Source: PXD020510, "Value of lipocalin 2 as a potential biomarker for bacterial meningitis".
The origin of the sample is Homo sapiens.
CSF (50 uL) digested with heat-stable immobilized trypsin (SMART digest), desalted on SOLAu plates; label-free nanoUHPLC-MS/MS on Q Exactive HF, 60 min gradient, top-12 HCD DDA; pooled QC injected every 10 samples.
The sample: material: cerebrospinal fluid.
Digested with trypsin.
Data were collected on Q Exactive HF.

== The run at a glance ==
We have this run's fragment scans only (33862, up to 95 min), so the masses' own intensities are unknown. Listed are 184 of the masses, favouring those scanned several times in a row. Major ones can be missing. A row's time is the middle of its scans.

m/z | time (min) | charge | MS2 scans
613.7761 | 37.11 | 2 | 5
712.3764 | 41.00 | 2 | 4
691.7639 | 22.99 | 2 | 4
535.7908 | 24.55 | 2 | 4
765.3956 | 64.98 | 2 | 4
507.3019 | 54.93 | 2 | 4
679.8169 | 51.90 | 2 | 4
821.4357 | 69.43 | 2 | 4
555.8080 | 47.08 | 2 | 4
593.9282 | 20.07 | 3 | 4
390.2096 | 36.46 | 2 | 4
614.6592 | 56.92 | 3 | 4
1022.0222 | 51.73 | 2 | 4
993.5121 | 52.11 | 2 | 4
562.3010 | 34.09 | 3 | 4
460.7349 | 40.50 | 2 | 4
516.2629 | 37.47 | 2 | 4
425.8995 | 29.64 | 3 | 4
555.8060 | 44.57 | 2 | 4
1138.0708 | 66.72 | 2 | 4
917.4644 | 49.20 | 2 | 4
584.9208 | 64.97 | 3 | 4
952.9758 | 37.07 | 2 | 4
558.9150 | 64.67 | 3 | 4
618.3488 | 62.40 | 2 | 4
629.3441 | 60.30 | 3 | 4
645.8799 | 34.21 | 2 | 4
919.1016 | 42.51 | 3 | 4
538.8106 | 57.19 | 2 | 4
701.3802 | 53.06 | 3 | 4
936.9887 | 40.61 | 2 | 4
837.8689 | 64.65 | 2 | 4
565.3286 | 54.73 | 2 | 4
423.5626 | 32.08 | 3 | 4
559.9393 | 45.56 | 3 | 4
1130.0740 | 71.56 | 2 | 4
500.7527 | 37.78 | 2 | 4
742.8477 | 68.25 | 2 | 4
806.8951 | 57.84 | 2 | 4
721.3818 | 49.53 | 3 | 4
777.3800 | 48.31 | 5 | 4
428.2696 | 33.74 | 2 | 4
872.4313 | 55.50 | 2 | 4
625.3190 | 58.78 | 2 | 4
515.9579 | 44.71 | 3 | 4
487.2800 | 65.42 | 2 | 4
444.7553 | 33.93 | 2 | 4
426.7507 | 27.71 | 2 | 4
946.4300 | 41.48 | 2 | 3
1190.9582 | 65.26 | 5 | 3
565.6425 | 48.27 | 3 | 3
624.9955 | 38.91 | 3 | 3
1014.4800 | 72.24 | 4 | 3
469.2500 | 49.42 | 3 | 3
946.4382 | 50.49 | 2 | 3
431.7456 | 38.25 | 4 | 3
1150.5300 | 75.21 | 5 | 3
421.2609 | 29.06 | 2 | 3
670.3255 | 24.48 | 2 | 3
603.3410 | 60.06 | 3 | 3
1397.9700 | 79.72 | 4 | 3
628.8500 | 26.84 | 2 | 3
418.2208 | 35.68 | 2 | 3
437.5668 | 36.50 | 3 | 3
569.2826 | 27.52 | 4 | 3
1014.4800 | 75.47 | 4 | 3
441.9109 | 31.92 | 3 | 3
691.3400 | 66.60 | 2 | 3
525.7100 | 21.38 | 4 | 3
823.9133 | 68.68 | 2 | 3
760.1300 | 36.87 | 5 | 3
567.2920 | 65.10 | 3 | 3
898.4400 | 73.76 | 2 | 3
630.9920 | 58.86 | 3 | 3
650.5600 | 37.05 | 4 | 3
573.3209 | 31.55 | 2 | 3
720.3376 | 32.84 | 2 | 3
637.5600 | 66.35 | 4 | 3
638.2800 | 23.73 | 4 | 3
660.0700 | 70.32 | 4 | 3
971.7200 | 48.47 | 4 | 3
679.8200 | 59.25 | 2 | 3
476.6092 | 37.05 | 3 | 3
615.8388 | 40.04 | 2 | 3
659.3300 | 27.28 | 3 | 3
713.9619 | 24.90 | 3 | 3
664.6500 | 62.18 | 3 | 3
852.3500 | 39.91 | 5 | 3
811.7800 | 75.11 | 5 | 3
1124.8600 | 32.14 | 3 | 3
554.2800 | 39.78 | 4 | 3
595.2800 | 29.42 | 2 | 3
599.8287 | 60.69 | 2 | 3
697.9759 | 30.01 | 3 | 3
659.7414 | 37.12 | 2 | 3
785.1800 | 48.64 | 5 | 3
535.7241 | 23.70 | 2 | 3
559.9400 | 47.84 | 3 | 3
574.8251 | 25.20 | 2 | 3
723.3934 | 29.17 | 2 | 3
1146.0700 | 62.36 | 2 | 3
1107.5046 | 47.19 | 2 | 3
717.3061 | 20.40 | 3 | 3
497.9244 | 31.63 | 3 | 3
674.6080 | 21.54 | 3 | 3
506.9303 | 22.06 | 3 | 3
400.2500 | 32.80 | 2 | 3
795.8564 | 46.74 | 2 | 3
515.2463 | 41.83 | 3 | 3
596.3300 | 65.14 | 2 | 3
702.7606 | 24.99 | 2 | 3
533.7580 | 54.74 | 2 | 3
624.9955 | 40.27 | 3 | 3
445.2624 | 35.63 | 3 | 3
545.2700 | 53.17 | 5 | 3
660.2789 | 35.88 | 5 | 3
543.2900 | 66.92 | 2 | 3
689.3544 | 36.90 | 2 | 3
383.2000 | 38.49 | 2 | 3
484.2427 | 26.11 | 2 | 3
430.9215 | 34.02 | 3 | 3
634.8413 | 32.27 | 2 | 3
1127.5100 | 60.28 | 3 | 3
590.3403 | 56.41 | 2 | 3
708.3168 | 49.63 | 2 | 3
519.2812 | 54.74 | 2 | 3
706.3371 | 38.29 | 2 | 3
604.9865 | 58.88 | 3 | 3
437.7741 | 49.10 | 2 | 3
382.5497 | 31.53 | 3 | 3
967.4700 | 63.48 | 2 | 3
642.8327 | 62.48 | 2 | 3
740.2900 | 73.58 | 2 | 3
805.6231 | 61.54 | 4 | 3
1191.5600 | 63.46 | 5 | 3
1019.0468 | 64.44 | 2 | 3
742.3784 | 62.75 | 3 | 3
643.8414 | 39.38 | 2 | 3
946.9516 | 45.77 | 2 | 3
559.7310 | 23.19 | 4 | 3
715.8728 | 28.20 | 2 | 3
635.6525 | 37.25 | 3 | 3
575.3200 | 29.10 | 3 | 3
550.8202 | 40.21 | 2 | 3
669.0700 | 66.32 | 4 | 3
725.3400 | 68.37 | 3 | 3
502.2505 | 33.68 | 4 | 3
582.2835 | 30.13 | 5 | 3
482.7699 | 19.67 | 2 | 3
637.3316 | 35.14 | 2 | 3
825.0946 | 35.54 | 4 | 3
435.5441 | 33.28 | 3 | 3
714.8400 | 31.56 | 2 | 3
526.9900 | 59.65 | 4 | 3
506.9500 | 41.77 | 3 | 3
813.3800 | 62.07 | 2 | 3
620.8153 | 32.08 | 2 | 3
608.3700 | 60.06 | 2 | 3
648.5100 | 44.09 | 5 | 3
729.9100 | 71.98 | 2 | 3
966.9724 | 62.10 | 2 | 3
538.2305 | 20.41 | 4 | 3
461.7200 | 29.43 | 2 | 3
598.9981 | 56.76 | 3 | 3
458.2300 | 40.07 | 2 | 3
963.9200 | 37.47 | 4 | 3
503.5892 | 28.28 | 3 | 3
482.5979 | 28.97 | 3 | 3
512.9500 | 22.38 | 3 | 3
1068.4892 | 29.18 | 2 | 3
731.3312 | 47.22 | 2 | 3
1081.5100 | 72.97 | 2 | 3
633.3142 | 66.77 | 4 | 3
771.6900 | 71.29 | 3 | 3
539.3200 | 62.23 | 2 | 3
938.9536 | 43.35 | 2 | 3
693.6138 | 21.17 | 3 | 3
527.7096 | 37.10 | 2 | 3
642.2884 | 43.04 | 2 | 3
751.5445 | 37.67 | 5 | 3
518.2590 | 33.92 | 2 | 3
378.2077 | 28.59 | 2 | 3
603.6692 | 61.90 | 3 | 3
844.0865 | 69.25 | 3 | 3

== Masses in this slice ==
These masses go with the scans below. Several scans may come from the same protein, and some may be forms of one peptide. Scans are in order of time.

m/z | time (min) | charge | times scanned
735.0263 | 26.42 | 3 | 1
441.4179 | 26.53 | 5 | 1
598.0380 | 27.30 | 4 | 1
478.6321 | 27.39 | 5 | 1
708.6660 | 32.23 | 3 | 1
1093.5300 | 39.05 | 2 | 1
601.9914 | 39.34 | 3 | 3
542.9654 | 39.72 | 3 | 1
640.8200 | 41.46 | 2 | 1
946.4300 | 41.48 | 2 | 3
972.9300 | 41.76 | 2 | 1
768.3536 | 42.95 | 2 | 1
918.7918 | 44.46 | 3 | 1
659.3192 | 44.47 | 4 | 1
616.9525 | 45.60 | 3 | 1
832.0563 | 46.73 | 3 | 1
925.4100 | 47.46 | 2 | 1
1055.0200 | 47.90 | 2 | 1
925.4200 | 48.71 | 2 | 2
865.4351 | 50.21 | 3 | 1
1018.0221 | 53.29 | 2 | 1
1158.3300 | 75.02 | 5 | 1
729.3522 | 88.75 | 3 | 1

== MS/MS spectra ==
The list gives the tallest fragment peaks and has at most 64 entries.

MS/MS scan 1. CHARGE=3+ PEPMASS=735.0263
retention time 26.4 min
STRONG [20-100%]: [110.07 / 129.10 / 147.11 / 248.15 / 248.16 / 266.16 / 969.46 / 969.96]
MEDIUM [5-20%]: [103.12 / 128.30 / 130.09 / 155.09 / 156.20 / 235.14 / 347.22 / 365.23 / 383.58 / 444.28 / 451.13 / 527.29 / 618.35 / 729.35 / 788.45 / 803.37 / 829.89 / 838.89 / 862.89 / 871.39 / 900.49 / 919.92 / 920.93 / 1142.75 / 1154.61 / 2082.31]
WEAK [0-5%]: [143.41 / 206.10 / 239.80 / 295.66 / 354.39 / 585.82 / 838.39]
Best candidate: HKVYAC[+119.0041]EVTHQGLSSPVTK
Probability correct: 0.35
Protein: Immunoglobulin kappa light chain (P0DOX7) (or a close relative), if the peptide is right
Marked peaks: 110.07 imm H; 129.10 y_1-H2O; 130.09 y_1-NH3; 147.11 y_1; 248.15 b_2-H2O; 248.16 y_2; 266.16 b_2; 347.22 b_3-H2O; 365.23 b_3; 444.28 y_4; 451.13 int C[+119.0041]EV; 527.29 y_10²⁺; 618.35 y_6; 729.35 precursor-NH3³⁺; 788.45 y_8; 829.89 y_15-NH3²⁺; 838.39 y_15²⁺; 838.89 y_15²⁺+i; 871.39 b_15-H2O²⁺; 919.92 y_16²⁺; 969.46 y_17²⁺; 969.96 y_17²⁺+i; 1154.61 y_11

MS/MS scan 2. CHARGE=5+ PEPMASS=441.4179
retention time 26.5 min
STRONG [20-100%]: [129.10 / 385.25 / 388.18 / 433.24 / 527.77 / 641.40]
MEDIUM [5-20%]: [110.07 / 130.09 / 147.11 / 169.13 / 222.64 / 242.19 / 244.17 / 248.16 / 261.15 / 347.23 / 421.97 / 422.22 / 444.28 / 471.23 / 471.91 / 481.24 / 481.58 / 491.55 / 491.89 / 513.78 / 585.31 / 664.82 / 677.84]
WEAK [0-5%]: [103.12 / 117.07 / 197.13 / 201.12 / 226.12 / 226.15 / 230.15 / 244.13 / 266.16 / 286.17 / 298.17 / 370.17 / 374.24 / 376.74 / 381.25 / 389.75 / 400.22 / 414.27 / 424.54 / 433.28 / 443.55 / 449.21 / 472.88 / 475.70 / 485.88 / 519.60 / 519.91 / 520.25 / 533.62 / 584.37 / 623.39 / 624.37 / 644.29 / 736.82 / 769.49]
Best candidate: HKVYAC[+119.0041]EVTHQGLSSPVTK
Probability correct: 0.35
Protein: Immunoglobulin kappa light chain (P0DOX7) (or a close relative), if the peptide is right
Marked peaks: 110.07 imm H; 129.10 y_1-H2O; 130.09 y_1-NH3; 147.11 y_1; 222.64 y_4²⁺; 230.15 y_2-H2O; 248.16 y_2; 266.16 b_2; 347.23 y_3; 444.28 y_4; 475.70 b_7²⁺; 491.55 b_12³⁺; 491.89 b_12³⁺+i; 644.29 b_10²⁺; 736.82 b_12²⁺

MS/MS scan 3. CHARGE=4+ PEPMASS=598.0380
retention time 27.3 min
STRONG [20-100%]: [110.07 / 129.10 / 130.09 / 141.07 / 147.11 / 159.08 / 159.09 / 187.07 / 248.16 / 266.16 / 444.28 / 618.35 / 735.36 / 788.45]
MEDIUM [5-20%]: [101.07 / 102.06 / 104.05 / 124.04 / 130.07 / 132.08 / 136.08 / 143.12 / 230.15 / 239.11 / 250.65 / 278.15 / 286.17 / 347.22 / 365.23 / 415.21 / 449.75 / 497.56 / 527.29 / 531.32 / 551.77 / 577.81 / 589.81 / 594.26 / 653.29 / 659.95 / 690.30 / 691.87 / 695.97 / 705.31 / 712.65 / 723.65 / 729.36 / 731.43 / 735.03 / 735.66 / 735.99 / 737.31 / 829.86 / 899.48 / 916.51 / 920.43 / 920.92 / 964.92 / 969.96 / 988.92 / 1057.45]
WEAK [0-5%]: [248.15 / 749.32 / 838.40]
Best candidate: HKVYAC[+305.0682]EVTHQGLSSPVTK
Probability correct: 0.40
Protein: Immunoglobulin kappa light chain (P0DOX7) (or a close relative), if the peptide is right
Marked peaks: 101.07 imm Q; 102.06 imm E; 110.07 imm H; 129.10 y_1-H2O; 130.09 y_1-NH3; 136.08 imm Y; 147.11 y_1; 230.15 y_2-H2O; 239.11 int TH; 248.15 b_2-H2O; 248.16 y_2; 266.16 b_2; 347.22 b_3-H2O; 365.23 b_3; 444.28 y_4; 449.75 y_9-H2O²⁺; 527.29 y_10²⁺; 531.32 y_5; 577.81 y_11²⁺; 618.35 y_6; 691.87 y_13²⁺; 731.43 y_7; 737.31 b_10²⁺; 788.45 y_8; 829.86 b_12²⁺; 899.48 y_9-NH3; 916.51 y_9; 920.92 b_14-H2O²⁺; 964.92 b_15-NH3²⁺

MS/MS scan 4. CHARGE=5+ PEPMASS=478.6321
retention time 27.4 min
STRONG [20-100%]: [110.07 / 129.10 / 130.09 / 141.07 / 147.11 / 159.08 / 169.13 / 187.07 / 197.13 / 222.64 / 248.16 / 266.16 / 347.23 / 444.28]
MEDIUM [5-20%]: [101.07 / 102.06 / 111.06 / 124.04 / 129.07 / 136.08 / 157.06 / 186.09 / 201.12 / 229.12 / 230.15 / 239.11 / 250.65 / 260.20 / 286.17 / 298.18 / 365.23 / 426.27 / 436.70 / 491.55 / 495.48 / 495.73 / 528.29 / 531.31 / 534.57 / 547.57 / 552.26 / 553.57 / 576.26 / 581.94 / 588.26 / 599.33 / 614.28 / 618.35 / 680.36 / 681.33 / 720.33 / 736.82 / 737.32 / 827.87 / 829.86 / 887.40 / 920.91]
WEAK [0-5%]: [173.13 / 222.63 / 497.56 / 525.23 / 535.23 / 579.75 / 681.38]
Best candidate: HKVYAC[+305.0682]EVTHQGLSSPVTK
Probability correct: 0.35
Protein: Immunoglobulin kappa light chain (P0DOX7) (or a close relative), if the peptide is right
Marked peaks: 101.07 imm Q; 102.06 imm E; 110.07 imm H; 129.10 y_1-H2O; 130.09 y_1-NH3; 136.08 imm Y; 147.11 y_1; 169.13 int PV-CO; 173.13 int VT-CO; 186.09 int QG; 197.13 int PV; 201.12 int VT; 222.64 y_4²⁺; 229.12 int EV; 230.15 y_2-H2O; 239.11 int TH; 248.16 y_2; 266.16 b_2; 298.18 int PVT; 347.23 y_3; 365.23 b_3; 426.27 y_4-H2O; 444.28 y_4; 528.29 b_4; 531.31 y_5; 534.57 b_11³⁺; 553.57 b_12³⁺; 599.33 b_5; 618.35 y_6; 737.32 b_10²⁺; 829.86 b_12²⁺; 887.40 y_14-NH3²⁺; 920.91 b_14-H2O²⁺

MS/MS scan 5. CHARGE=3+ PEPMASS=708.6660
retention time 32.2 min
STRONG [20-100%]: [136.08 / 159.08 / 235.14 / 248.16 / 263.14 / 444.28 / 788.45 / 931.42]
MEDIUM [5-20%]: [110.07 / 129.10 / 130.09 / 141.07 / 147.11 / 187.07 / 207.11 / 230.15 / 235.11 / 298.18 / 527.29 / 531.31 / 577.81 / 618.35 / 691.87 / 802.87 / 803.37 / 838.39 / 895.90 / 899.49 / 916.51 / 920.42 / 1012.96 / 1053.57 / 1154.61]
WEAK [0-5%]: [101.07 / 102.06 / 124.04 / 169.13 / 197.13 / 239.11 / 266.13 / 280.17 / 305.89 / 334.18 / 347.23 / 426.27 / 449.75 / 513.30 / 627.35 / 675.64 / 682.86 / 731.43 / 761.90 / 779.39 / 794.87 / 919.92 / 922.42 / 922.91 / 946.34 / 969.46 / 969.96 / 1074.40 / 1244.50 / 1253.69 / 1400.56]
Best candidate: VYAC[+305.0682]EVTHQGLSSPVTK
Probability correct: 0.40
Protein: Immunoglobulin kappa light chain (P0DOX7) (or a close relative), if the peptide is right
Marked peaks: 101.07 imm Q; 102.06 imm E; 110.07 imm H; 129.10 y_1-H2O; 130.09 y_1-NH3; 136.08 imm Y; 147.11 y_1; 169.13 int PV-CO; 197.13 int PV; 207.11 int YA-CO; 230.15 y_2-H2O; 235.11 int YA; 235.14 a_2; 239.11 int TH; 248.16 y_2; 263.14 b_2; 266.13 int HQ; 280.17 int PVT-H2O; 298.18 int PVT; 334.18 b_3; 347.23 y_3; 426.27 y_4-H2O; 444.28 y_4; 449.75 y_9-H2O²⁺; 513.30 y_5-H2O; 527.29 y_10²⁺; 531.31 y_5; 577.81 y_11²⁺; 618.35 y_6; 627.35 y_12²⁺; 675.64 y_16³⁺; 682.86 y_13-H2O²⁺; 691.87 y_13²⁺; 731.43 y_7; 788.45 y_8; 895.90 y_14²⁺; 899.49 y_9-NH3; 916.51 y_9; 922.42 y_15-H2O²⁺; 922.91 y_15-NH3²⁺; 931.42 y_15²⁺; 1012.96 y_16²⁺; 1053.57 y_10; 1154.61 y_11; 1253.69 y_12

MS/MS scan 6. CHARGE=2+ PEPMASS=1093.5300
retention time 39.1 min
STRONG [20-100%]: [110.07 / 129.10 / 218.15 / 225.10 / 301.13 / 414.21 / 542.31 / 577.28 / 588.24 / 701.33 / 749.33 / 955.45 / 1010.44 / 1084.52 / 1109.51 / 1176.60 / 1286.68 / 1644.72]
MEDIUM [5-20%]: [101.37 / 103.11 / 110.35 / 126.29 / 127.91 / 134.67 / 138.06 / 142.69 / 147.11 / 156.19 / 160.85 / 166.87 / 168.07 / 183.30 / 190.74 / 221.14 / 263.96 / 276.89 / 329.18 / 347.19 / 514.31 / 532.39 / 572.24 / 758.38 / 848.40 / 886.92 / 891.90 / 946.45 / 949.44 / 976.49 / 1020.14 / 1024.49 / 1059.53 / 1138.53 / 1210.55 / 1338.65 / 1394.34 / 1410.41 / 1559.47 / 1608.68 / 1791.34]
Best candidate: KLYHSEAFTVNFGDTEEAK
Probability correct: 0.90
Protein: Alpha-1-antitrypsin (SERPINA1, P01009)
Marked peaks: 110.07 imm H; 129.10 y_1-H2O; 147.11 y_1; 218.15 y_2; 225.10 int HS; 301.13 int YH; 329.18 y_3-H2O; 347.19 y_3; 414.21 int LYH; 514.31 a_4; 542.31 b_4; 577.28 y_5; 749.33 y_7; 758.38 b_6; 976.49 b_8; 1010.44 y_9; 1059.53 b_9-H2O; 1084.52 precursor-H2O²⁺; 1109.51 y_10; 1176.60 b_10; 1210.55 y_11; 1644.72 y_15

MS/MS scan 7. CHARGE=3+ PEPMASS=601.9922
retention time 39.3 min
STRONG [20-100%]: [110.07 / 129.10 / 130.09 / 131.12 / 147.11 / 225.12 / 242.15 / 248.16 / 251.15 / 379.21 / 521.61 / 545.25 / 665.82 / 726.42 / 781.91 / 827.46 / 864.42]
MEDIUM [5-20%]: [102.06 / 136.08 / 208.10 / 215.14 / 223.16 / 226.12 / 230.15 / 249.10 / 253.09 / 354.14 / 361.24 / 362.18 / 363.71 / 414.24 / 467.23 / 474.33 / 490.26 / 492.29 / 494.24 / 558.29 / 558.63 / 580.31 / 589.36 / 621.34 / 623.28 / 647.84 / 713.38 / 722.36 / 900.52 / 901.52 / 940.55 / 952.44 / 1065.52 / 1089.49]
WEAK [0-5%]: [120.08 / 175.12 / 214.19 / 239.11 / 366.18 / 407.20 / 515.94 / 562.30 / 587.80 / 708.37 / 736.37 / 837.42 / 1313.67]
Best candidate: LQHLENELTHDIITK
Probability correct: 0.99
Protein: Alpha-1-antitrypsin (SERPINA1, P01009)
Marked peaks: 102.06 imm E; 110.07 imm H; 129.10 y_1-H2O; 130.09 y_1-NH3; 147.11 y_1; 215.14 int LT; 223.16 int HL-CO; 225.12 b_2-NH3; 230.15 y_2-H2O; 239.11 int TH; 242.15 b_2; 248.16 y_2; 251.15 int HL; 253.09 int HD; 354.14 int THD; 361.24 y_3; 362.18 b_3-NH3; 363.71 y_6²⁺; 366.18 int HDI; 379.21 b_3; 414.24 y_7²⁺; 467.23 int LTHD; 474.33 y_4; 492.29 b_4; 494.24 int HLEN; 521.61 y_13³⁺; 589.36 y_5; 621.34 b_5; 647.84 y_11-H2O²⁺; 665.82 b_11²⁺; 713.38 y_12²⁺; 722.36 b_12²⁺; 726.42 y_6; 781.91 y_13²⁺; 827.46 y_7; 864.42 b_7; 940.55 y_8

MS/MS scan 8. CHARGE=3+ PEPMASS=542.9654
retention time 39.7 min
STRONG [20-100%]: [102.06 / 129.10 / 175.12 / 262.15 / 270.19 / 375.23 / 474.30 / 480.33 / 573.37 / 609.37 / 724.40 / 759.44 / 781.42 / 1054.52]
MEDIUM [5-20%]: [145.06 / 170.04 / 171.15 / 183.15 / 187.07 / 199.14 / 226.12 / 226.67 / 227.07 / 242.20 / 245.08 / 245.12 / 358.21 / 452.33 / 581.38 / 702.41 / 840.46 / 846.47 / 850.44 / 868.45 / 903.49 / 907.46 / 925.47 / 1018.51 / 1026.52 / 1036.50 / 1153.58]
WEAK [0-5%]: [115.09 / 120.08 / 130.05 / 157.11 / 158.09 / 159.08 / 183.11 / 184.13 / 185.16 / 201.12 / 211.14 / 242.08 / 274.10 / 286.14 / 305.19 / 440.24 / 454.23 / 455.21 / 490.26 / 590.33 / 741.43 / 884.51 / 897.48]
Best candidate: RIPIEDGSGEVVLSR
Probability correct: 0.99
Protein: Complement C3 (C3, P01024)
Marked peaks: 102.06 imm E; 145.06 int GS; 157.11 y_1-H2O; 158.09 y_1-NH3; 159.08 int GE-CO; 171.15 int VV-CO; 175.12 y_1; 183.11 int LS-H2O; 183.15 int IP-CO; 184.13 b_3²⁺; 187.07 int GE; 199.14 int VV; 201.12 int LS; 211.14 int IP; 227.07 int ED-H2O; 242.20 a_2; 245.08 int ED; 245.12 y_2-NH3; 262.15 y_2; 270.19 b_2; 274.10 int SGE; 286.14 int GEV; 305.19 b_5²⁺; 358.21 y_3-NH3; 375.23 y_3; 452.33 a_4; 454.23 b_9-H2O²⁺; 455.21 int PIED; 474.30 y_4; 480.33 b_4; 573.37 y_5; 581.38 a_5; 609.37 b_5; 702.41 y_6; 724.40 b_6; 741.43 y_7-H2O; 759.44 y_7; 781.42 b_7; 840.46 a_8; 846.47 y_8; 850.44 b_8-H2O; 868.45 b_8; 897.48 a_9; 903.49 y_9; 907.46 b_9-H2O; 925.47 b_9; 1018.51 y_10; 1026.52 a_10; 1036.50 b_10-H2O; 1054.52 b_10; 1153.58 b_11

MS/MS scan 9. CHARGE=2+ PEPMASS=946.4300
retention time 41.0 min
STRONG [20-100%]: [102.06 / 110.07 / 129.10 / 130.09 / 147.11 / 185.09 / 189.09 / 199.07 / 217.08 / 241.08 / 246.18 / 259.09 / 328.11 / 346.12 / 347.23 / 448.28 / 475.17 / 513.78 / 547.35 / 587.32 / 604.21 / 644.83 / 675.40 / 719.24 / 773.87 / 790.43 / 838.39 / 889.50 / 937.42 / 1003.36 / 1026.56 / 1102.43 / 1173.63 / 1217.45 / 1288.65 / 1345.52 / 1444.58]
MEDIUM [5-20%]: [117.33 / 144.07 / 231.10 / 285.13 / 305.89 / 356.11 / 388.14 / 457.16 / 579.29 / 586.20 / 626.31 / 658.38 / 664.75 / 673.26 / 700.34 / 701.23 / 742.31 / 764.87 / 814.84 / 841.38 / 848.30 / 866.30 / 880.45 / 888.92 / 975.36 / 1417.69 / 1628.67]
Best candidate: DTEEEDFHVDQVTTVK
Probability correct: 0.99
Protein: Alpha-1-antitrypsin (SERPINA1, P01009)
Marked peaks: 102.06 imm E; 110.07 imm H; 129.10 y_1-H2O; 130.09 y_1-NH3; 147.11 y_1; 189.09 a_2; 199.07 b_2-H2O; 217.08 b_2; 231.10 int TE; 241.08 int EE-H2O; 246.18 y_2; 259.09 int EE; 285.13 int FH; 328.11 b_3-H2O; 346.12 b_3; 347.23 y_3; 388.14 int EEE; 448.28 y_4; 457.16 b_4-H2O; 475.17 b_4; 513.78 y_9²⁺; 547.35 y_5; 586.20 b_5-H2O; 587.32 y_10²⁺; 604.21 b_5; 644.83 y_11²⁺; 658.38 y_6-NH3; 664.75 b_11-NH3²⁺; 673.26 b_11²⁺; 675.40 y_6; 700.34 y_12-H2O²⁺; 701.23 b_6-H2O; 719.24 b_6; 764.87 y_13-H2O²⁺; 773.87 y_13²⁺; 790.43 y_7; 814.84 b_14-H2O²⁺; 838.39 y_14²⁺; 848.30 b_7-H2O; 866.30 b_7; 888.92 y_15²⁺; 889.50 y_8; 937.42 precursor-H2O²⁺; 975.36 a_8; 1003.36 b_8; 1026.56 y_9; 1102.43 b_9; 1173.63 y_10; 1217.45 b_10; 1288.65 y_11; 1345.52 b_11; 1417.69 y_12; 1444.58 b_12; 1628.67 b_14-H2O

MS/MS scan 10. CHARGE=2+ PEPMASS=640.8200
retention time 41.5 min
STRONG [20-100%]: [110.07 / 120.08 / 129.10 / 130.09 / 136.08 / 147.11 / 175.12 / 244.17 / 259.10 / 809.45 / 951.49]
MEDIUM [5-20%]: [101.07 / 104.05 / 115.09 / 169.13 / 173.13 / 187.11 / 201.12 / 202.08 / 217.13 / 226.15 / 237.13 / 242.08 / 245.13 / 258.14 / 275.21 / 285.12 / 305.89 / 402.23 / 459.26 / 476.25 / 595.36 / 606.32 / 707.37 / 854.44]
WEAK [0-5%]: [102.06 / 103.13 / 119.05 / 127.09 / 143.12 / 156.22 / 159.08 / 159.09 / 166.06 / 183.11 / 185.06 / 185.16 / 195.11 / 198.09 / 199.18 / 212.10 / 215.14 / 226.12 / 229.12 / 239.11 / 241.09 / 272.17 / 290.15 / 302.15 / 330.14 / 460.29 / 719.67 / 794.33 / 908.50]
Best candidate: unidentified

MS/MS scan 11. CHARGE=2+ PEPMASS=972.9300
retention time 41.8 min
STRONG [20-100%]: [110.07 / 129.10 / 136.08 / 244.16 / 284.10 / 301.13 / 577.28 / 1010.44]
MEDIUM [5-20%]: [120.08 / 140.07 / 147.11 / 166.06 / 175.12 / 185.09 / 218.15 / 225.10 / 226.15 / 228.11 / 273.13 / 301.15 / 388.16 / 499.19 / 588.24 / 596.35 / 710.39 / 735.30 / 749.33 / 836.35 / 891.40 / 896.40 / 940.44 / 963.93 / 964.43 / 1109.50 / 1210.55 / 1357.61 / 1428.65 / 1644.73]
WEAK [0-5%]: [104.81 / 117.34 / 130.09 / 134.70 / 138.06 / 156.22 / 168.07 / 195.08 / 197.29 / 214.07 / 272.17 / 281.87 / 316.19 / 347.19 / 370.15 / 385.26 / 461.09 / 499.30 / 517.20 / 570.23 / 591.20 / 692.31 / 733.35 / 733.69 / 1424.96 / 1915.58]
Relative to scan 6, the neutral mass is about 241.20 Da lighter. Recurring here: scan 6's y_2, y_3, y_5, y_7, y_9, y_10, y_11 and y_15. Shifted by that mass: scan 6's b_8 to 735.30 (b_6 here).
Best candidate: YHSEAFTVNFGDTEEAK
Probability correct: 0.99
Protein: Alpha-1-antitrypsin (SERPINA1, P01009)
Marked peaks: 110.07 imm H; 120.08 imm F; 129.10 y_1-H2O; 130.09 y_1-NH3; 136.08 imm Y; 147.11 y_1; 218.15 y_2; 225.10 int HS; 273.13 a_2; 301.13 b_2; 347.19 y_3; 370.15 b_3-H2O; 388.16 b_3; 499.19 b_4-H2O; 517.20 b_4; 570.23 b_5-H2O; 577.28 y_5; 588.24 b_5; 692.31 y_6; 735.30 b_6; 749.33 y_7; 836.35 b_7; 891.40 y_16²⁺; 896.40 y_8; 963.93 precursor-H2O²⁺; 964.43 precursor-NH3²⁺; 1010.44 y_9; 1109.50 y_10; 1210.55 y_11; 1357.61 y_12; 1428.65 y_13; 1644.73 y_15

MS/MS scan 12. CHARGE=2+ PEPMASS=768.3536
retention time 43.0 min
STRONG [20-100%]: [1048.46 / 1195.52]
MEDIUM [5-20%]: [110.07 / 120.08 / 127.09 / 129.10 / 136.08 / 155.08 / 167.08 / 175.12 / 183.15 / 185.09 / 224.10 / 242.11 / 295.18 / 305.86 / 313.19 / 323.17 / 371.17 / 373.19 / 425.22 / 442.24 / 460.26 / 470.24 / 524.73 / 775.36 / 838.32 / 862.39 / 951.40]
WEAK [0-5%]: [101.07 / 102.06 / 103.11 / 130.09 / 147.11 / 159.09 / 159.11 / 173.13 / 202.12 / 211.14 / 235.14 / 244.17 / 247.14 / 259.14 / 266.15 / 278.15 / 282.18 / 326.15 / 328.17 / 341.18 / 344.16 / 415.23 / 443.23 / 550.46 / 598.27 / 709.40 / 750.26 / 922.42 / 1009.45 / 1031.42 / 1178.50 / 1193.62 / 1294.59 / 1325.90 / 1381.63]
Best candidate: GPSVFPLAPC[+305.0682]SR
Probability correct: 0.40
Protein: Immunoglobulin heavy constant gamma 2 (IGHG2, P01859) (or a close relative), if the peptide is right
Marked peaks: 120.08 imm F; 127.09 a_2; 155.08 b_2; 167.08 int PS-H2O; 175.12 y_1; 183.15 int PL-CO; 185.09 int PS; 211.14 int PL; 224.10 b_3-H2O; 242.11 b_3; 247.14 int VF; 282.18 int PLA; 313.19 a_4; 323.17 b_4-H2O; 341.18 b_4; 470.24 b_5-H2O; 524.73 y_7²⁺; 598.27 y_8²⁺; 750.26 y_4-NH3; 838.32 y_5; 951.40 y_6; 1031.42 y_7-NH3; 1048.46 y_7; 1178.50 y_8-NH3; 1195.52 y_8; 1294.59 y_9; 1381.63 y_10

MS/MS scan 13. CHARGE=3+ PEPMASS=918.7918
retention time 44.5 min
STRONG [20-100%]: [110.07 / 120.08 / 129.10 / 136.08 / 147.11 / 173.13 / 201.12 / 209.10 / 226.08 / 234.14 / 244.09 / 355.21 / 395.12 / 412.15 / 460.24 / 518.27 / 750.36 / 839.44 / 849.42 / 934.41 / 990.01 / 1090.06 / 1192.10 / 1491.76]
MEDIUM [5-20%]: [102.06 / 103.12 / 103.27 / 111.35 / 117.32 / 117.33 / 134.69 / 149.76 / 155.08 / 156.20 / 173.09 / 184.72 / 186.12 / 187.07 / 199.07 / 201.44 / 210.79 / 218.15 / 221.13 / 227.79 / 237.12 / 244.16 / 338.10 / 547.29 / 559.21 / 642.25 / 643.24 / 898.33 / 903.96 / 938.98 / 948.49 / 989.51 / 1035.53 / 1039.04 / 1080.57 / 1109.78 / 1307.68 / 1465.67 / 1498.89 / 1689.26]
Best candidate: ENEGFTVTAEGKGQGTLSVVTMYHAK
Probability correct: 0.90
Protein: Complement C3 (C3, P01024)
Marked peaks: 102.06 a_1; 110.07 imm H; 120.08 imm F; 129.10 y_1-H2O; 136.08 imm Y; 147.11 y_1; 155.08 int TA-H2O; 173.09 int TA; 186.12 int GK; 187.07 int EG; 201.12 y_2-NH3; 209.10 int HA; 218.15 y_2; 226.08 b_2-H2O; 244.09 b_2; 355.21 y_3; 412.15 b_4-H2O; 518.27 y_4; 559.21 b_5-H2O; 750.36 y_6; 849.42 y_7; 938.98 y_18²⁺; 948.49 y_8; 989.51 y_19²⁺; 1035.53 y_9; 1039.04 y_20²⁺; 1080.57 y_21-H2O²⁺; 1491.76 y_14

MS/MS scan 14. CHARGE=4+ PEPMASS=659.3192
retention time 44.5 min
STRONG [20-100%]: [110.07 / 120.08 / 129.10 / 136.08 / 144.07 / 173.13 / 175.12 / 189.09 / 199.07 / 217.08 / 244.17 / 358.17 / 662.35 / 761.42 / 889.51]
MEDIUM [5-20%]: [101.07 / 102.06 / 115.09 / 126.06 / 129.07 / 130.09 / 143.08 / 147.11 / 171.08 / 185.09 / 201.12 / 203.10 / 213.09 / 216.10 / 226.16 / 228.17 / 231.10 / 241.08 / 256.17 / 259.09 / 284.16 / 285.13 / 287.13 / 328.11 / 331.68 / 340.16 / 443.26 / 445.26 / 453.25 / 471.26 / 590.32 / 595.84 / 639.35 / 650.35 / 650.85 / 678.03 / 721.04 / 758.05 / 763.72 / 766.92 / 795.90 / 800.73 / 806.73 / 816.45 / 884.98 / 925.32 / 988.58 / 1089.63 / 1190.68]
Compared with scan 9, this peptide measures about 742.40 Da heavier. Recurring here: scan 9's b_2. Moved by the same mass, divided by the ion's charge: scan 9's y_1 to 889.51 (y_7 here), y_2 to 988.58 (y_8 here), y_3 to 1089.63 (y_9 here), y_4 to 1190.68 (y_10 here), y_9²⁺ to 884.98 (y_15²⁺ here).
Best candidate: DTEEEDFHVDQVTTVKVPMMKR
Probability correct: 0.99
Protein: Alpha-1-antitrypsin (SERPINA1, P01009)
Marked peaks: 101.07 imm Q; 102.06 imm E; 110.07 imm H; 120.08 imm F; 173.13 int VT-CO; 175.12 y_1; 185.09 int TT-H2O; 189.09 a_2; 199.07 b_2-H2O; 201.12 int VT; 203.10 int TT; 213.09 int TE-H2O; 217.08 b_2; 228.17 int VK; 231.10 int TE; 241.08 int EE-H2O; 259.09 int EE; 285.13 int FH; 328.11 b_3-H2O; 331.68 y_5²⁺; 445.26 y_7²⁺; 590.32 y_15³⁺; 595.84 y_10²⁺; 639.35 y_16³⁺; 662.35 y_5; 761.42 y_6; 763.72 y_19³⁺; 766.92 y_13²⁺; 806.73 y_20³⁺; 816.45 y_14²⁺; 884.98 y_15²⁺; 889.51 y_7; 988.58 y_8; 1089.63 y_9; 1190.68 y_10

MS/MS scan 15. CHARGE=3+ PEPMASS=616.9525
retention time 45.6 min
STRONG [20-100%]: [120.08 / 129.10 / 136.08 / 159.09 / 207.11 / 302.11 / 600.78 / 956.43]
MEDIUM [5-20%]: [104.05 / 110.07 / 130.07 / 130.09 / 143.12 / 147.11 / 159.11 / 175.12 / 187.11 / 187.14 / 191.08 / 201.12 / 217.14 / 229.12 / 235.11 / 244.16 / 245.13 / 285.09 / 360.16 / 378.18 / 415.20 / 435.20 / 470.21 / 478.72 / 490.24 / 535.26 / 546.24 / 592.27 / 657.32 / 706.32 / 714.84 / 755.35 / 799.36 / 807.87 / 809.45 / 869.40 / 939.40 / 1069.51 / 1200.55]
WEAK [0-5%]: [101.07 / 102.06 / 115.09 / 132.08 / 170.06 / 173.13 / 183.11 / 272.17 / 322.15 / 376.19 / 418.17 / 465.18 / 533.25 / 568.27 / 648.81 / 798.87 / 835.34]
Best candidate: AYWDIMISNHQNSNR
Probability correct: 0.99
Protein: Serum amyloid A-4 protein (SAA4, P35542)
Marked peaks: 101.07 imm Q; 104.05 imm M; 110.07 imm H; 136.08 imm Y; 159.09 imm W; 173.13 int IS-CO; 175.12 y_1; 183.11 int IS-H2O; 201.12 int IS; 207.11 a_2; 217.14 int IM-CO; 229.12 int DI; 235.11 b_2; 245.13 int IM; 302.11 int WD; 360.16 int DIM; 376.19 y_3; 378.18 y_6²⁺; 415.20 int WDI; 435.20 y_7²⁺; 465.18 int YWD; 470.21 y_8-NH3²⁺; 478.72 y_8²⁺; 490.24 y_4; 535.26 y_9²⁺; 546.24 int WDIM; 592.27 y_10-NH3²⁺; 600.78 y_10²⁺; 648.81 y_11-NH3²⁺; 657.32 y_11²⁺; 706.32 y_12-NH3²⁺; 714.84 y_12²⁺; 755.35 y_6; 798.87 y_13-H2O²⁺; 799.36 y_13-NH3²⁺; 807.87 y_13²⁺; 869.40 y_7; 939.40 y_8-NH3; 956.43 y_8; 1069.51 y_9; 1200.55 y_10

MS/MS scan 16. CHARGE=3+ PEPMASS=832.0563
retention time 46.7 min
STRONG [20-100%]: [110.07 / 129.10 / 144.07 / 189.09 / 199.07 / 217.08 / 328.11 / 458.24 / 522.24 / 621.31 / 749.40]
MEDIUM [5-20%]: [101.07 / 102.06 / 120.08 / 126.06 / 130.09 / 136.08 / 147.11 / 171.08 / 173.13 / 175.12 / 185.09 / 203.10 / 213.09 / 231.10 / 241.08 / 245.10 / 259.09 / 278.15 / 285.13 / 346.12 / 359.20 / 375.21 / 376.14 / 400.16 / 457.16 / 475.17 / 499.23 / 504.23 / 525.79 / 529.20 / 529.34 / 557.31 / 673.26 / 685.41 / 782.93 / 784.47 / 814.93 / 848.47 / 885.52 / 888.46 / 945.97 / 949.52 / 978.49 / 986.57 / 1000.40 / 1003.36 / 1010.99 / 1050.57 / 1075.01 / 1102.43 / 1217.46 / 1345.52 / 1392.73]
Relative to scan 14, this peptide measures about 140.10 Da lighter. Recurring here: that scan's b_2. Moved by the same mass, divided by the ion's charge: scan 14's y_5 to 522.24 (y_4 here), y_6 to 621.31 (y_5 here), y_7 to 749.40 (y_6 here), y_7²⁺ to 375.21 (y_6²⁺ here), y_8 to 848.47 (y_7 here).
Best candidate: DTEEEDFHVDQVTTVKVPM(ox)MK
Probability correct: 0.90
Not ruled out: DTEEEDFHVDQVTTVKVPMM(ox)K (0.10)
Protein: Alpha-1-antitrypsin (SERPINA1, P01009)
Marked peaks for the first candidate: 101.07 imm Q; 102.06 imm E; 110.07 imm H; 120.08 imm F; 129.10 y_1-H2O; 130.09 y_1-NH3; 147.11 y_1; 185.09 int TT-H2O; 189.09 a_2; 199.07 b_2-H2O; 203.10 int TT; 213.09 int TE-H2O; 217.08 b_2; 231.10 int TE; 241.08 int EE-H2O; 245.10 int PM(ox); 259.09 int EE; 278.15 y_2; 285.13 int FH; 328.11 b_3-H2O; 346.12 b_3; 375.21 y_6²⁺; 376.14 int PM(ox)M; 400.16 int DFH; 457.16 b_4-H2O; 458.24 y_4-CH4SO; 475.17 b_4; 499.23 int DFHV; 504.23 y_4-H2O; 522.24 y_4; 525.79 y_9²⁺; 529.20 int EDFH; 557.31 y_5-CH4SO; 621.31 y_5; 673.26 b_11²⁺; 685.41 y_6-CH4SO; 749.40 y_6; 782.93 y_14-CH4SO²⁺; 784.47 y_7-CH4SO; 814.93 y_14²⁺; 848.47 y_7; 885.52 y_8-CH4SO; 888.46 y_15²⁺; 945.97 y_16²⁺; 949.52 y_8; 986.57 y_9-CH4SO; 1003.36 b_8; 1050.57 y_9; 1075.01 y_18²⁺; 1102.43 b_9; 1217.46 b_10; 1345.52 b_11; 1392.73 y_12

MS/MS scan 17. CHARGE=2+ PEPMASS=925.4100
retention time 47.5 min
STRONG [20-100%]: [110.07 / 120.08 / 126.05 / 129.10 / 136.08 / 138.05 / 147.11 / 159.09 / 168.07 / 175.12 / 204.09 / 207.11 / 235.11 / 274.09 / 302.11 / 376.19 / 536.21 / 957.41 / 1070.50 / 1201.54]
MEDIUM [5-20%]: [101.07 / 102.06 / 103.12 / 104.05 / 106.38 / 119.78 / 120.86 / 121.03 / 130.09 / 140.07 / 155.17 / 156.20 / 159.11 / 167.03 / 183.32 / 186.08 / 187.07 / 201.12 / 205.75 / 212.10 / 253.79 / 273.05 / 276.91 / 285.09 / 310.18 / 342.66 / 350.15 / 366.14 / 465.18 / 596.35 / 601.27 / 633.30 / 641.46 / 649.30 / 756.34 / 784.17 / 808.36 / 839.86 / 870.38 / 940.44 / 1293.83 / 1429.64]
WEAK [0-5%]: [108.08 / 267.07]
Against scan 15, the neutral mass is about 0.97 Da heavier. Recurring here: scan 15's b_2, y_1 and y_3. Shifted by that mass: that scan's y_6 to 756.34, y_7 to 870.38, y_8 to 957.41, y_9 to 1070.50, y_10 to 1201.54.
Best candidate: AYWDIMISNHQN(deam)SNR
Probability correct: 0.90
Not ruled out: AYWDIMISNHQ(deam)NSNR (0.05)
Protein: Serum amyloid A-4 protein (SAA4, P35542)
Marked peaks for the first candidate: 101.07 imm Q; 104.05 imm M; 110.07 imm H; 136.08 imm Y; 159.09 imm W; 175.12 y_1; 201.12 int IS; 207.11 a_2; 235.11 b_2; 302.11 int WD; 350.15 int YW; 376.19 y_3; 465.18 int YWD; 536.21 b_4; 601.27 y_10²⁺; 649.30 b_5; 756.34 y_6; 808.36 y_13²⁺; 870.38 y_7; 957.41 y_8; 1070.50 y_9; 1201.54 y_10; 1429.64 y_12

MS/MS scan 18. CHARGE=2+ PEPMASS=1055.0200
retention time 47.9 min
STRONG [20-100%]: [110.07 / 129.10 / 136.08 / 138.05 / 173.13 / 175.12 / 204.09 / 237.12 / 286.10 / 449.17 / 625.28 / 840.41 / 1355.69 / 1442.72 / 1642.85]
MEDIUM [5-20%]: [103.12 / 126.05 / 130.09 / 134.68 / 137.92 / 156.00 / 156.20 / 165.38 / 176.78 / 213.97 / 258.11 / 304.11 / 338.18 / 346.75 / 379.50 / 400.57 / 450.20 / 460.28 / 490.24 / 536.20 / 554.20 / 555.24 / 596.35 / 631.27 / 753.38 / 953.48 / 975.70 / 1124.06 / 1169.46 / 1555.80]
Best candidate: DSTYSLSSTLTLSKADYEK
Probability correct: 0.99
Protein: Immunoglobulin kappa light chain (P0DOX7) (or a close relative)
Marked peaks: 129.10 y_1-H2O; 130.09 y_1-NH3; 136.08 imm Y; 286.10 b_3-H2O; 304.11 b_3; 449.17 b_4-H2O; 536.20 b_5-H2O; 554.20 b_5; 625.28 y_5; 753.38 y_6; 840.41 y_7; 953.48 y_8; 1355.69 y_12; 1442.72 y_13; 1555.80 b_15; 1642.85 y_15

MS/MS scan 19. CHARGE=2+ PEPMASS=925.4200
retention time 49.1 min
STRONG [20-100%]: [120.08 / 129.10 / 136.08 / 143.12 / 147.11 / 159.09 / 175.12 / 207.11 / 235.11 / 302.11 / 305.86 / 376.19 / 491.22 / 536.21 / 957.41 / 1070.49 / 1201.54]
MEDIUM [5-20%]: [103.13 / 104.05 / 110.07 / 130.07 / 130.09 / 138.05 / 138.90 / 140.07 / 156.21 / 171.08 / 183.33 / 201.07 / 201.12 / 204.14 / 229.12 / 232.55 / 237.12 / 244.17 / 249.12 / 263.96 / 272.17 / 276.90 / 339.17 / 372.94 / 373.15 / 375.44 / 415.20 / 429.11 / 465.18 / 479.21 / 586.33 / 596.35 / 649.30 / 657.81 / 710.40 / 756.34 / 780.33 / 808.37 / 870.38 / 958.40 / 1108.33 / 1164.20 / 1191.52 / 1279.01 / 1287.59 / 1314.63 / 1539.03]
Same precursor as scan 17, but 2 min later. Shared peaks include that scan's y_1, y_3, y_6, y_7, y_8, y_9, y_10 and y_13²⁺.
Best candidate: AYWDIMISNHQN(deam)SNR
Probability correct: 0.95
Protein: Serum amyloid A-4 protein (SAA4, P35542)
Marked peaks: 104.05 imm M; 110.07 imm H; 136.08 imm Y; 159.09 imm W; 175.12 y_1; 201.12 int IS; 207.11 a_2; 229.12 int DI; 235.11 b_2; 302.11 int WD; 376.19 y_3; 415.20 int WDI; 465.18 int YWD; 479.21 y_8²⁺; 491.22 y_4; 536.21 b_4; 649.30 b_5; 657.81 y_11²⁺; 756.34 y_6; 780.33 b_6; 808.37 y_13²⁺; 870.38 y_7; 957.41 y_8; 1070.49 y_9; 1201.54 y_10; 1314.63 y_11

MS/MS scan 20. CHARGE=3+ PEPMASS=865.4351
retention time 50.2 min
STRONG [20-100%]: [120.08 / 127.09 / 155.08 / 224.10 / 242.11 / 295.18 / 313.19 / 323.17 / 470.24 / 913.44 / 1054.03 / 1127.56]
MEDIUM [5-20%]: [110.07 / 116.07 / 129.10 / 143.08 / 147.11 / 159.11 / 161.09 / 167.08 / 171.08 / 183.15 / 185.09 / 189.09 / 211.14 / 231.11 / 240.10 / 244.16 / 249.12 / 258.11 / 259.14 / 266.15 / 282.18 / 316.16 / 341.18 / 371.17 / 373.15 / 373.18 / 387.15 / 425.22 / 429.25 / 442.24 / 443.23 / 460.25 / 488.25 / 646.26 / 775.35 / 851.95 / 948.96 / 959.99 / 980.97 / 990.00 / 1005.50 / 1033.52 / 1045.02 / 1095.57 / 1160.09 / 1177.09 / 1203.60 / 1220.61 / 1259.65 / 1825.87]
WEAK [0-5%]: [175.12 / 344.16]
Best candidate: GPSVFPLAP[+15.9949]CSRSTSESTAALGCLVK
Probability correct: 0.30
Protein: Immunoglobulin heavy constant gamma 2 (IGHG2, P01859) (or a close relative), if the peptide is right
Marked peaks: 120.08 imm F; 127.09 a_2; 129.10 y_1-H2O; 143.08 int AA; 147.11 y_1; 155.08 b_2; 161.09 int ST-CO; 167.08 int PS-H2O; 171.08 int ST-H2O; 183.15 int PL-CO; 185.09 int PS; 189.09 int ST; 211.14 int PL; 224.10 b_3-H2O; 242.11 b_3; 282.18 int PLA; 313.19 a_4; 323.17 b_4-H2O; 341.18 b_4; 429.25 y_9-H2O²⁺; 460.25 a_5; 470.24 b_5-H2O; 488.25 b_5; 913.44 y_18²⁺; 948.96 y_19²⁺; 1005.50 y_20²⁺; 1045.02 y_21-H2O²⁺; 1054.03 y_21²⁺; 1127.56 y_22²⁺; 1177.09 y_23²⁺; 1220.61 y_24²⁺; 1825.87 y_18

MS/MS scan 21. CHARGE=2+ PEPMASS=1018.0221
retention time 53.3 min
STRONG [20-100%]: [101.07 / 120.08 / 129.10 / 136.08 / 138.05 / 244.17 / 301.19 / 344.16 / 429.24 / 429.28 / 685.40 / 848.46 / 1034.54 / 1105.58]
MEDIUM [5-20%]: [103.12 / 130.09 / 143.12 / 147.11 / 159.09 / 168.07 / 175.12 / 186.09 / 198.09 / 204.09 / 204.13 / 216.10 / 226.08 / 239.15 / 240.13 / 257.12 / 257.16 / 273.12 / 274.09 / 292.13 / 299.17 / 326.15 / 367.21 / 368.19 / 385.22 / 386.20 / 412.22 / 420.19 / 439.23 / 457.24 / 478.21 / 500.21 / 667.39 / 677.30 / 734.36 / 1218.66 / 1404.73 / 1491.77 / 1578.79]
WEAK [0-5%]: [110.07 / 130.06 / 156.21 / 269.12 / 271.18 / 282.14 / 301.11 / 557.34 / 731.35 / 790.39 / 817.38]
Best candidate: ASQGISSWLAWYQQKPGK
Probability correct: 0.99
Protein: Immunoglobulin kappa variable 1D-12 (IGKV1D-12, P01611) (or a close relative)
Marked peaks: 101.07 imm Q; 129.10 y_1-H2O; 130.09 y_1-NH3; 136.08 imm Y; 147.11 y_1; 159.09 imm W; 186.09 int QG; 198.09 int SQ-H2O; 204.13 y_2; 216.10 int SQ; 257.12 int QQ; 257.16 int QK; 269.12 b_3-H2O; 273.12 int SQG; 292.13 int YQ; 299.17 int QGI; 301.19 y_3; 326.15 b_4-H2O; 344.16 b_4; 385.22 int QQK; 386.20 int SQGI; 420.19 int YQQ; 429.24 a_5; 429.28 y_4; 439.23 b_5-H2O; 457.24 b_5; 478.21 int WYQ; 557.34 y_5; 685.40 y_6; 817.38 b_8; 848.46 y_7; 1034.54 y_8; 1105.58 y_9; 1218.66 y_10; 1404.73 y_11; 1491.77 y_12; 1578.79 y_13

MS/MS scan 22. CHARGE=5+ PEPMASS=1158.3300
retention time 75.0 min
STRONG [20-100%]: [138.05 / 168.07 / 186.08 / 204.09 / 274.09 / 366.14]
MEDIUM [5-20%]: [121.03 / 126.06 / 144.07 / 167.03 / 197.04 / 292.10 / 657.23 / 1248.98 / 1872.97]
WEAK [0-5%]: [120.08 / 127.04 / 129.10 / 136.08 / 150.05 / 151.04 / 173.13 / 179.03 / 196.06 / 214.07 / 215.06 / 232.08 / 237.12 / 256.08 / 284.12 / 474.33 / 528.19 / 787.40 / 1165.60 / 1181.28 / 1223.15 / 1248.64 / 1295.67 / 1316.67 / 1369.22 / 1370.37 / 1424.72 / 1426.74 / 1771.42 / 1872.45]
Best candidate: not identified

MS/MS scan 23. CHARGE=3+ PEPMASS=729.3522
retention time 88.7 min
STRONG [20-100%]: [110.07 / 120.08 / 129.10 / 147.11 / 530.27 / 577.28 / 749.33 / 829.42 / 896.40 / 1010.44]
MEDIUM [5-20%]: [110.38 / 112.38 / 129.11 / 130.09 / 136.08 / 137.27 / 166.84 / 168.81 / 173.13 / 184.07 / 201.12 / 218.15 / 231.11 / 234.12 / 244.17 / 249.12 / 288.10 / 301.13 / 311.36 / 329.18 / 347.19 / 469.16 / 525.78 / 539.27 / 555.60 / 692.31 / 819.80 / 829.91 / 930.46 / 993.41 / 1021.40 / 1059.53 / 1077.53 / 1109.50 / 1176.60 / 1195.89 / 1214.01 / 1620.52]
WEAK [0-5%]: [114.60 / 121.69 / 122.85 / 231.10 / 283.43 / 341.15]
The same neutral mass as scan 6, in a different charge state, but 50 min later. Recurring here: that scan's b_10, y_1, y_2, y_3, y_5, y_7, y_9 and y_10.
Best candidate: KLYHSEAFTVNFGDTEEAK
Probability correct: 0.99
Protein: Alpha-1-antitrypsin (SERPINA1, P01009)
Marked peaks: 110.07 imm H; 120.08 imm F; 129.10 y_1-H2O; 130.09 y_1-NH3; 136.08 imm Y; 147.11 y_1; 201.12 y_2-NH3; 218.15 y_2; 231.10 int TE; 231.11 int FT-H2O; 249.12 int FT; 301.13 int YH; 329.18 y_3-H2O; 347.19 y_3; 530.27 b_9-H2O²⁺; 539.27 b_9²⁺; 577.28 y_5; 692.31 y_6; 749.33 y_7; 829.42 b_7; 896.40 y_8; 993.41 y_9-NH3; 1010.44 y_9; 1059.53 b_9-H2O; 1077.53 b_9; 1109.50 y_10; 1176.60 b_10

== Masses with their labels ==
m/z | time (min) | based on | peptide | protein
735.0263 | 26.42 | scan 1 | HKVYAC[+119.0041]EVTHQGLSSPVTK (only a guess) | Immunoglobulin kappa light chain (P0DOX7) (or a close relative), if the peptide is right
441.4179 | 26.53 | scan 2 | HKVYAC[+119.0041]EVTHQGLSSPVTK (only a guess) | Immunoglobulin kappa light chain (P0DOX7) (or a close relative), if the peptide is right
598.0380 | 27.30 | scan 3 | HKVYAC[+305.0682]EVTHQGLSSPVTK (only a guess) | Immunoglobulin kappa light chain (P0DOX7) (or a close relative), if the peptide is right
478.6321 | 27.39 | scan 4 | HKVYAC[+305.0682]EVTHQGLSSPVTK (only a guess) | Immunoglobulin kappa light chain (P0DOX7) (or a close relative), if the peptide is right
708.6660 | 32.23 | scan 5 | VYAC[+305.0682]EVTHQGLSSPVTK (only a guess) | Immunoglobulin kappa light chain (P0DOX7) (or a close relative), if the peptide is right
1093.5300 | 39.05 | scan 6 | KLYHSEAFTVNFGDTEEAK | SERPINA1
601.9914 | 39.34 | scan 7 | LQHLENELTHDIITK | SERPINA1
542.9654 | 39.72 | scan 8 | RIPIEDGSGEVVLSR | C3
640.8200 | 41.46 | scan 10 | unknown | -
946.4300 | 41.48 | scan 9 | DTEEEDFHVDQVTTVK | SERPINA1
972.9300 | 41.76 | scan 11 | YHSEAFTVNFGDTEEAK | SERPINA1
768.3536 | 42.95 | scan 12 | GPSVFPLAPC[+305.0682]SR (only a guess) | IGHG2 (or a close relative), if the peptide is right
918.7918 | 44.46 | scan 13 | ENEGFTVTAEGKGQGTLSVVTMYHAK | C3
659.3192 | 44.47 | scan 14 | DTEEEDFHVDQVTTVKVPMMKR | SERPINA1
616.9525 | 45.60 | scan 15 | AYWDIMISNHQNSNR | SAA4
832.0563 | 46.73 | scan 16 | DTEEEDFHVDQVTTVKVPM(ox)MK (site uncertain) | SERPINA1
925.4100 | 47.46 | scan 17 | AYWDIMISNHQN(deam)SNR (site uncertain) | SAA4
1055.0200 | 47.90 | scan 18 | DSTYSLSSTLTLSKADYEK | Immunoglobulin kappa light chain (P0DOX7) (or a close relative)
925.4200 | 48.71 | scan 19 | AYWDIMISNHQN(deam)SNR | SAA4
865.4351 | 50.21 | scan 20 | GPSVFPLAP[+15.9949]CSRSTSESTAALGCLVK (only a guess) | IGHG2 (or a close relative), if the peptide is right
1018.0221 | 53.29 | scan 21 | ASQGISSWLAWYQQKPGK | IGKV1D-12 (or a close relative)
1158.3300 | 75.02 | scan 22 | unknown | -
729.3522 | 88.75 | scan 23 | KLYHSEAFTVNFGDTEEAK | SERPINA1

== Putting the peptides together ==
- Scans 6, 7, 9, 11, 14, 16 and 23: 6 peptides of Alpha-1-antitrypsin (SERPINA1, P01009). These scans cover residues 160-178, 226-247 and 284-298 of its 418 residues.
- Scans 8 and 13: 2 peptides of Complement C3 (C3, P01024). These scans cover residues 290-304 and 1326-1351 of its 1663 residues.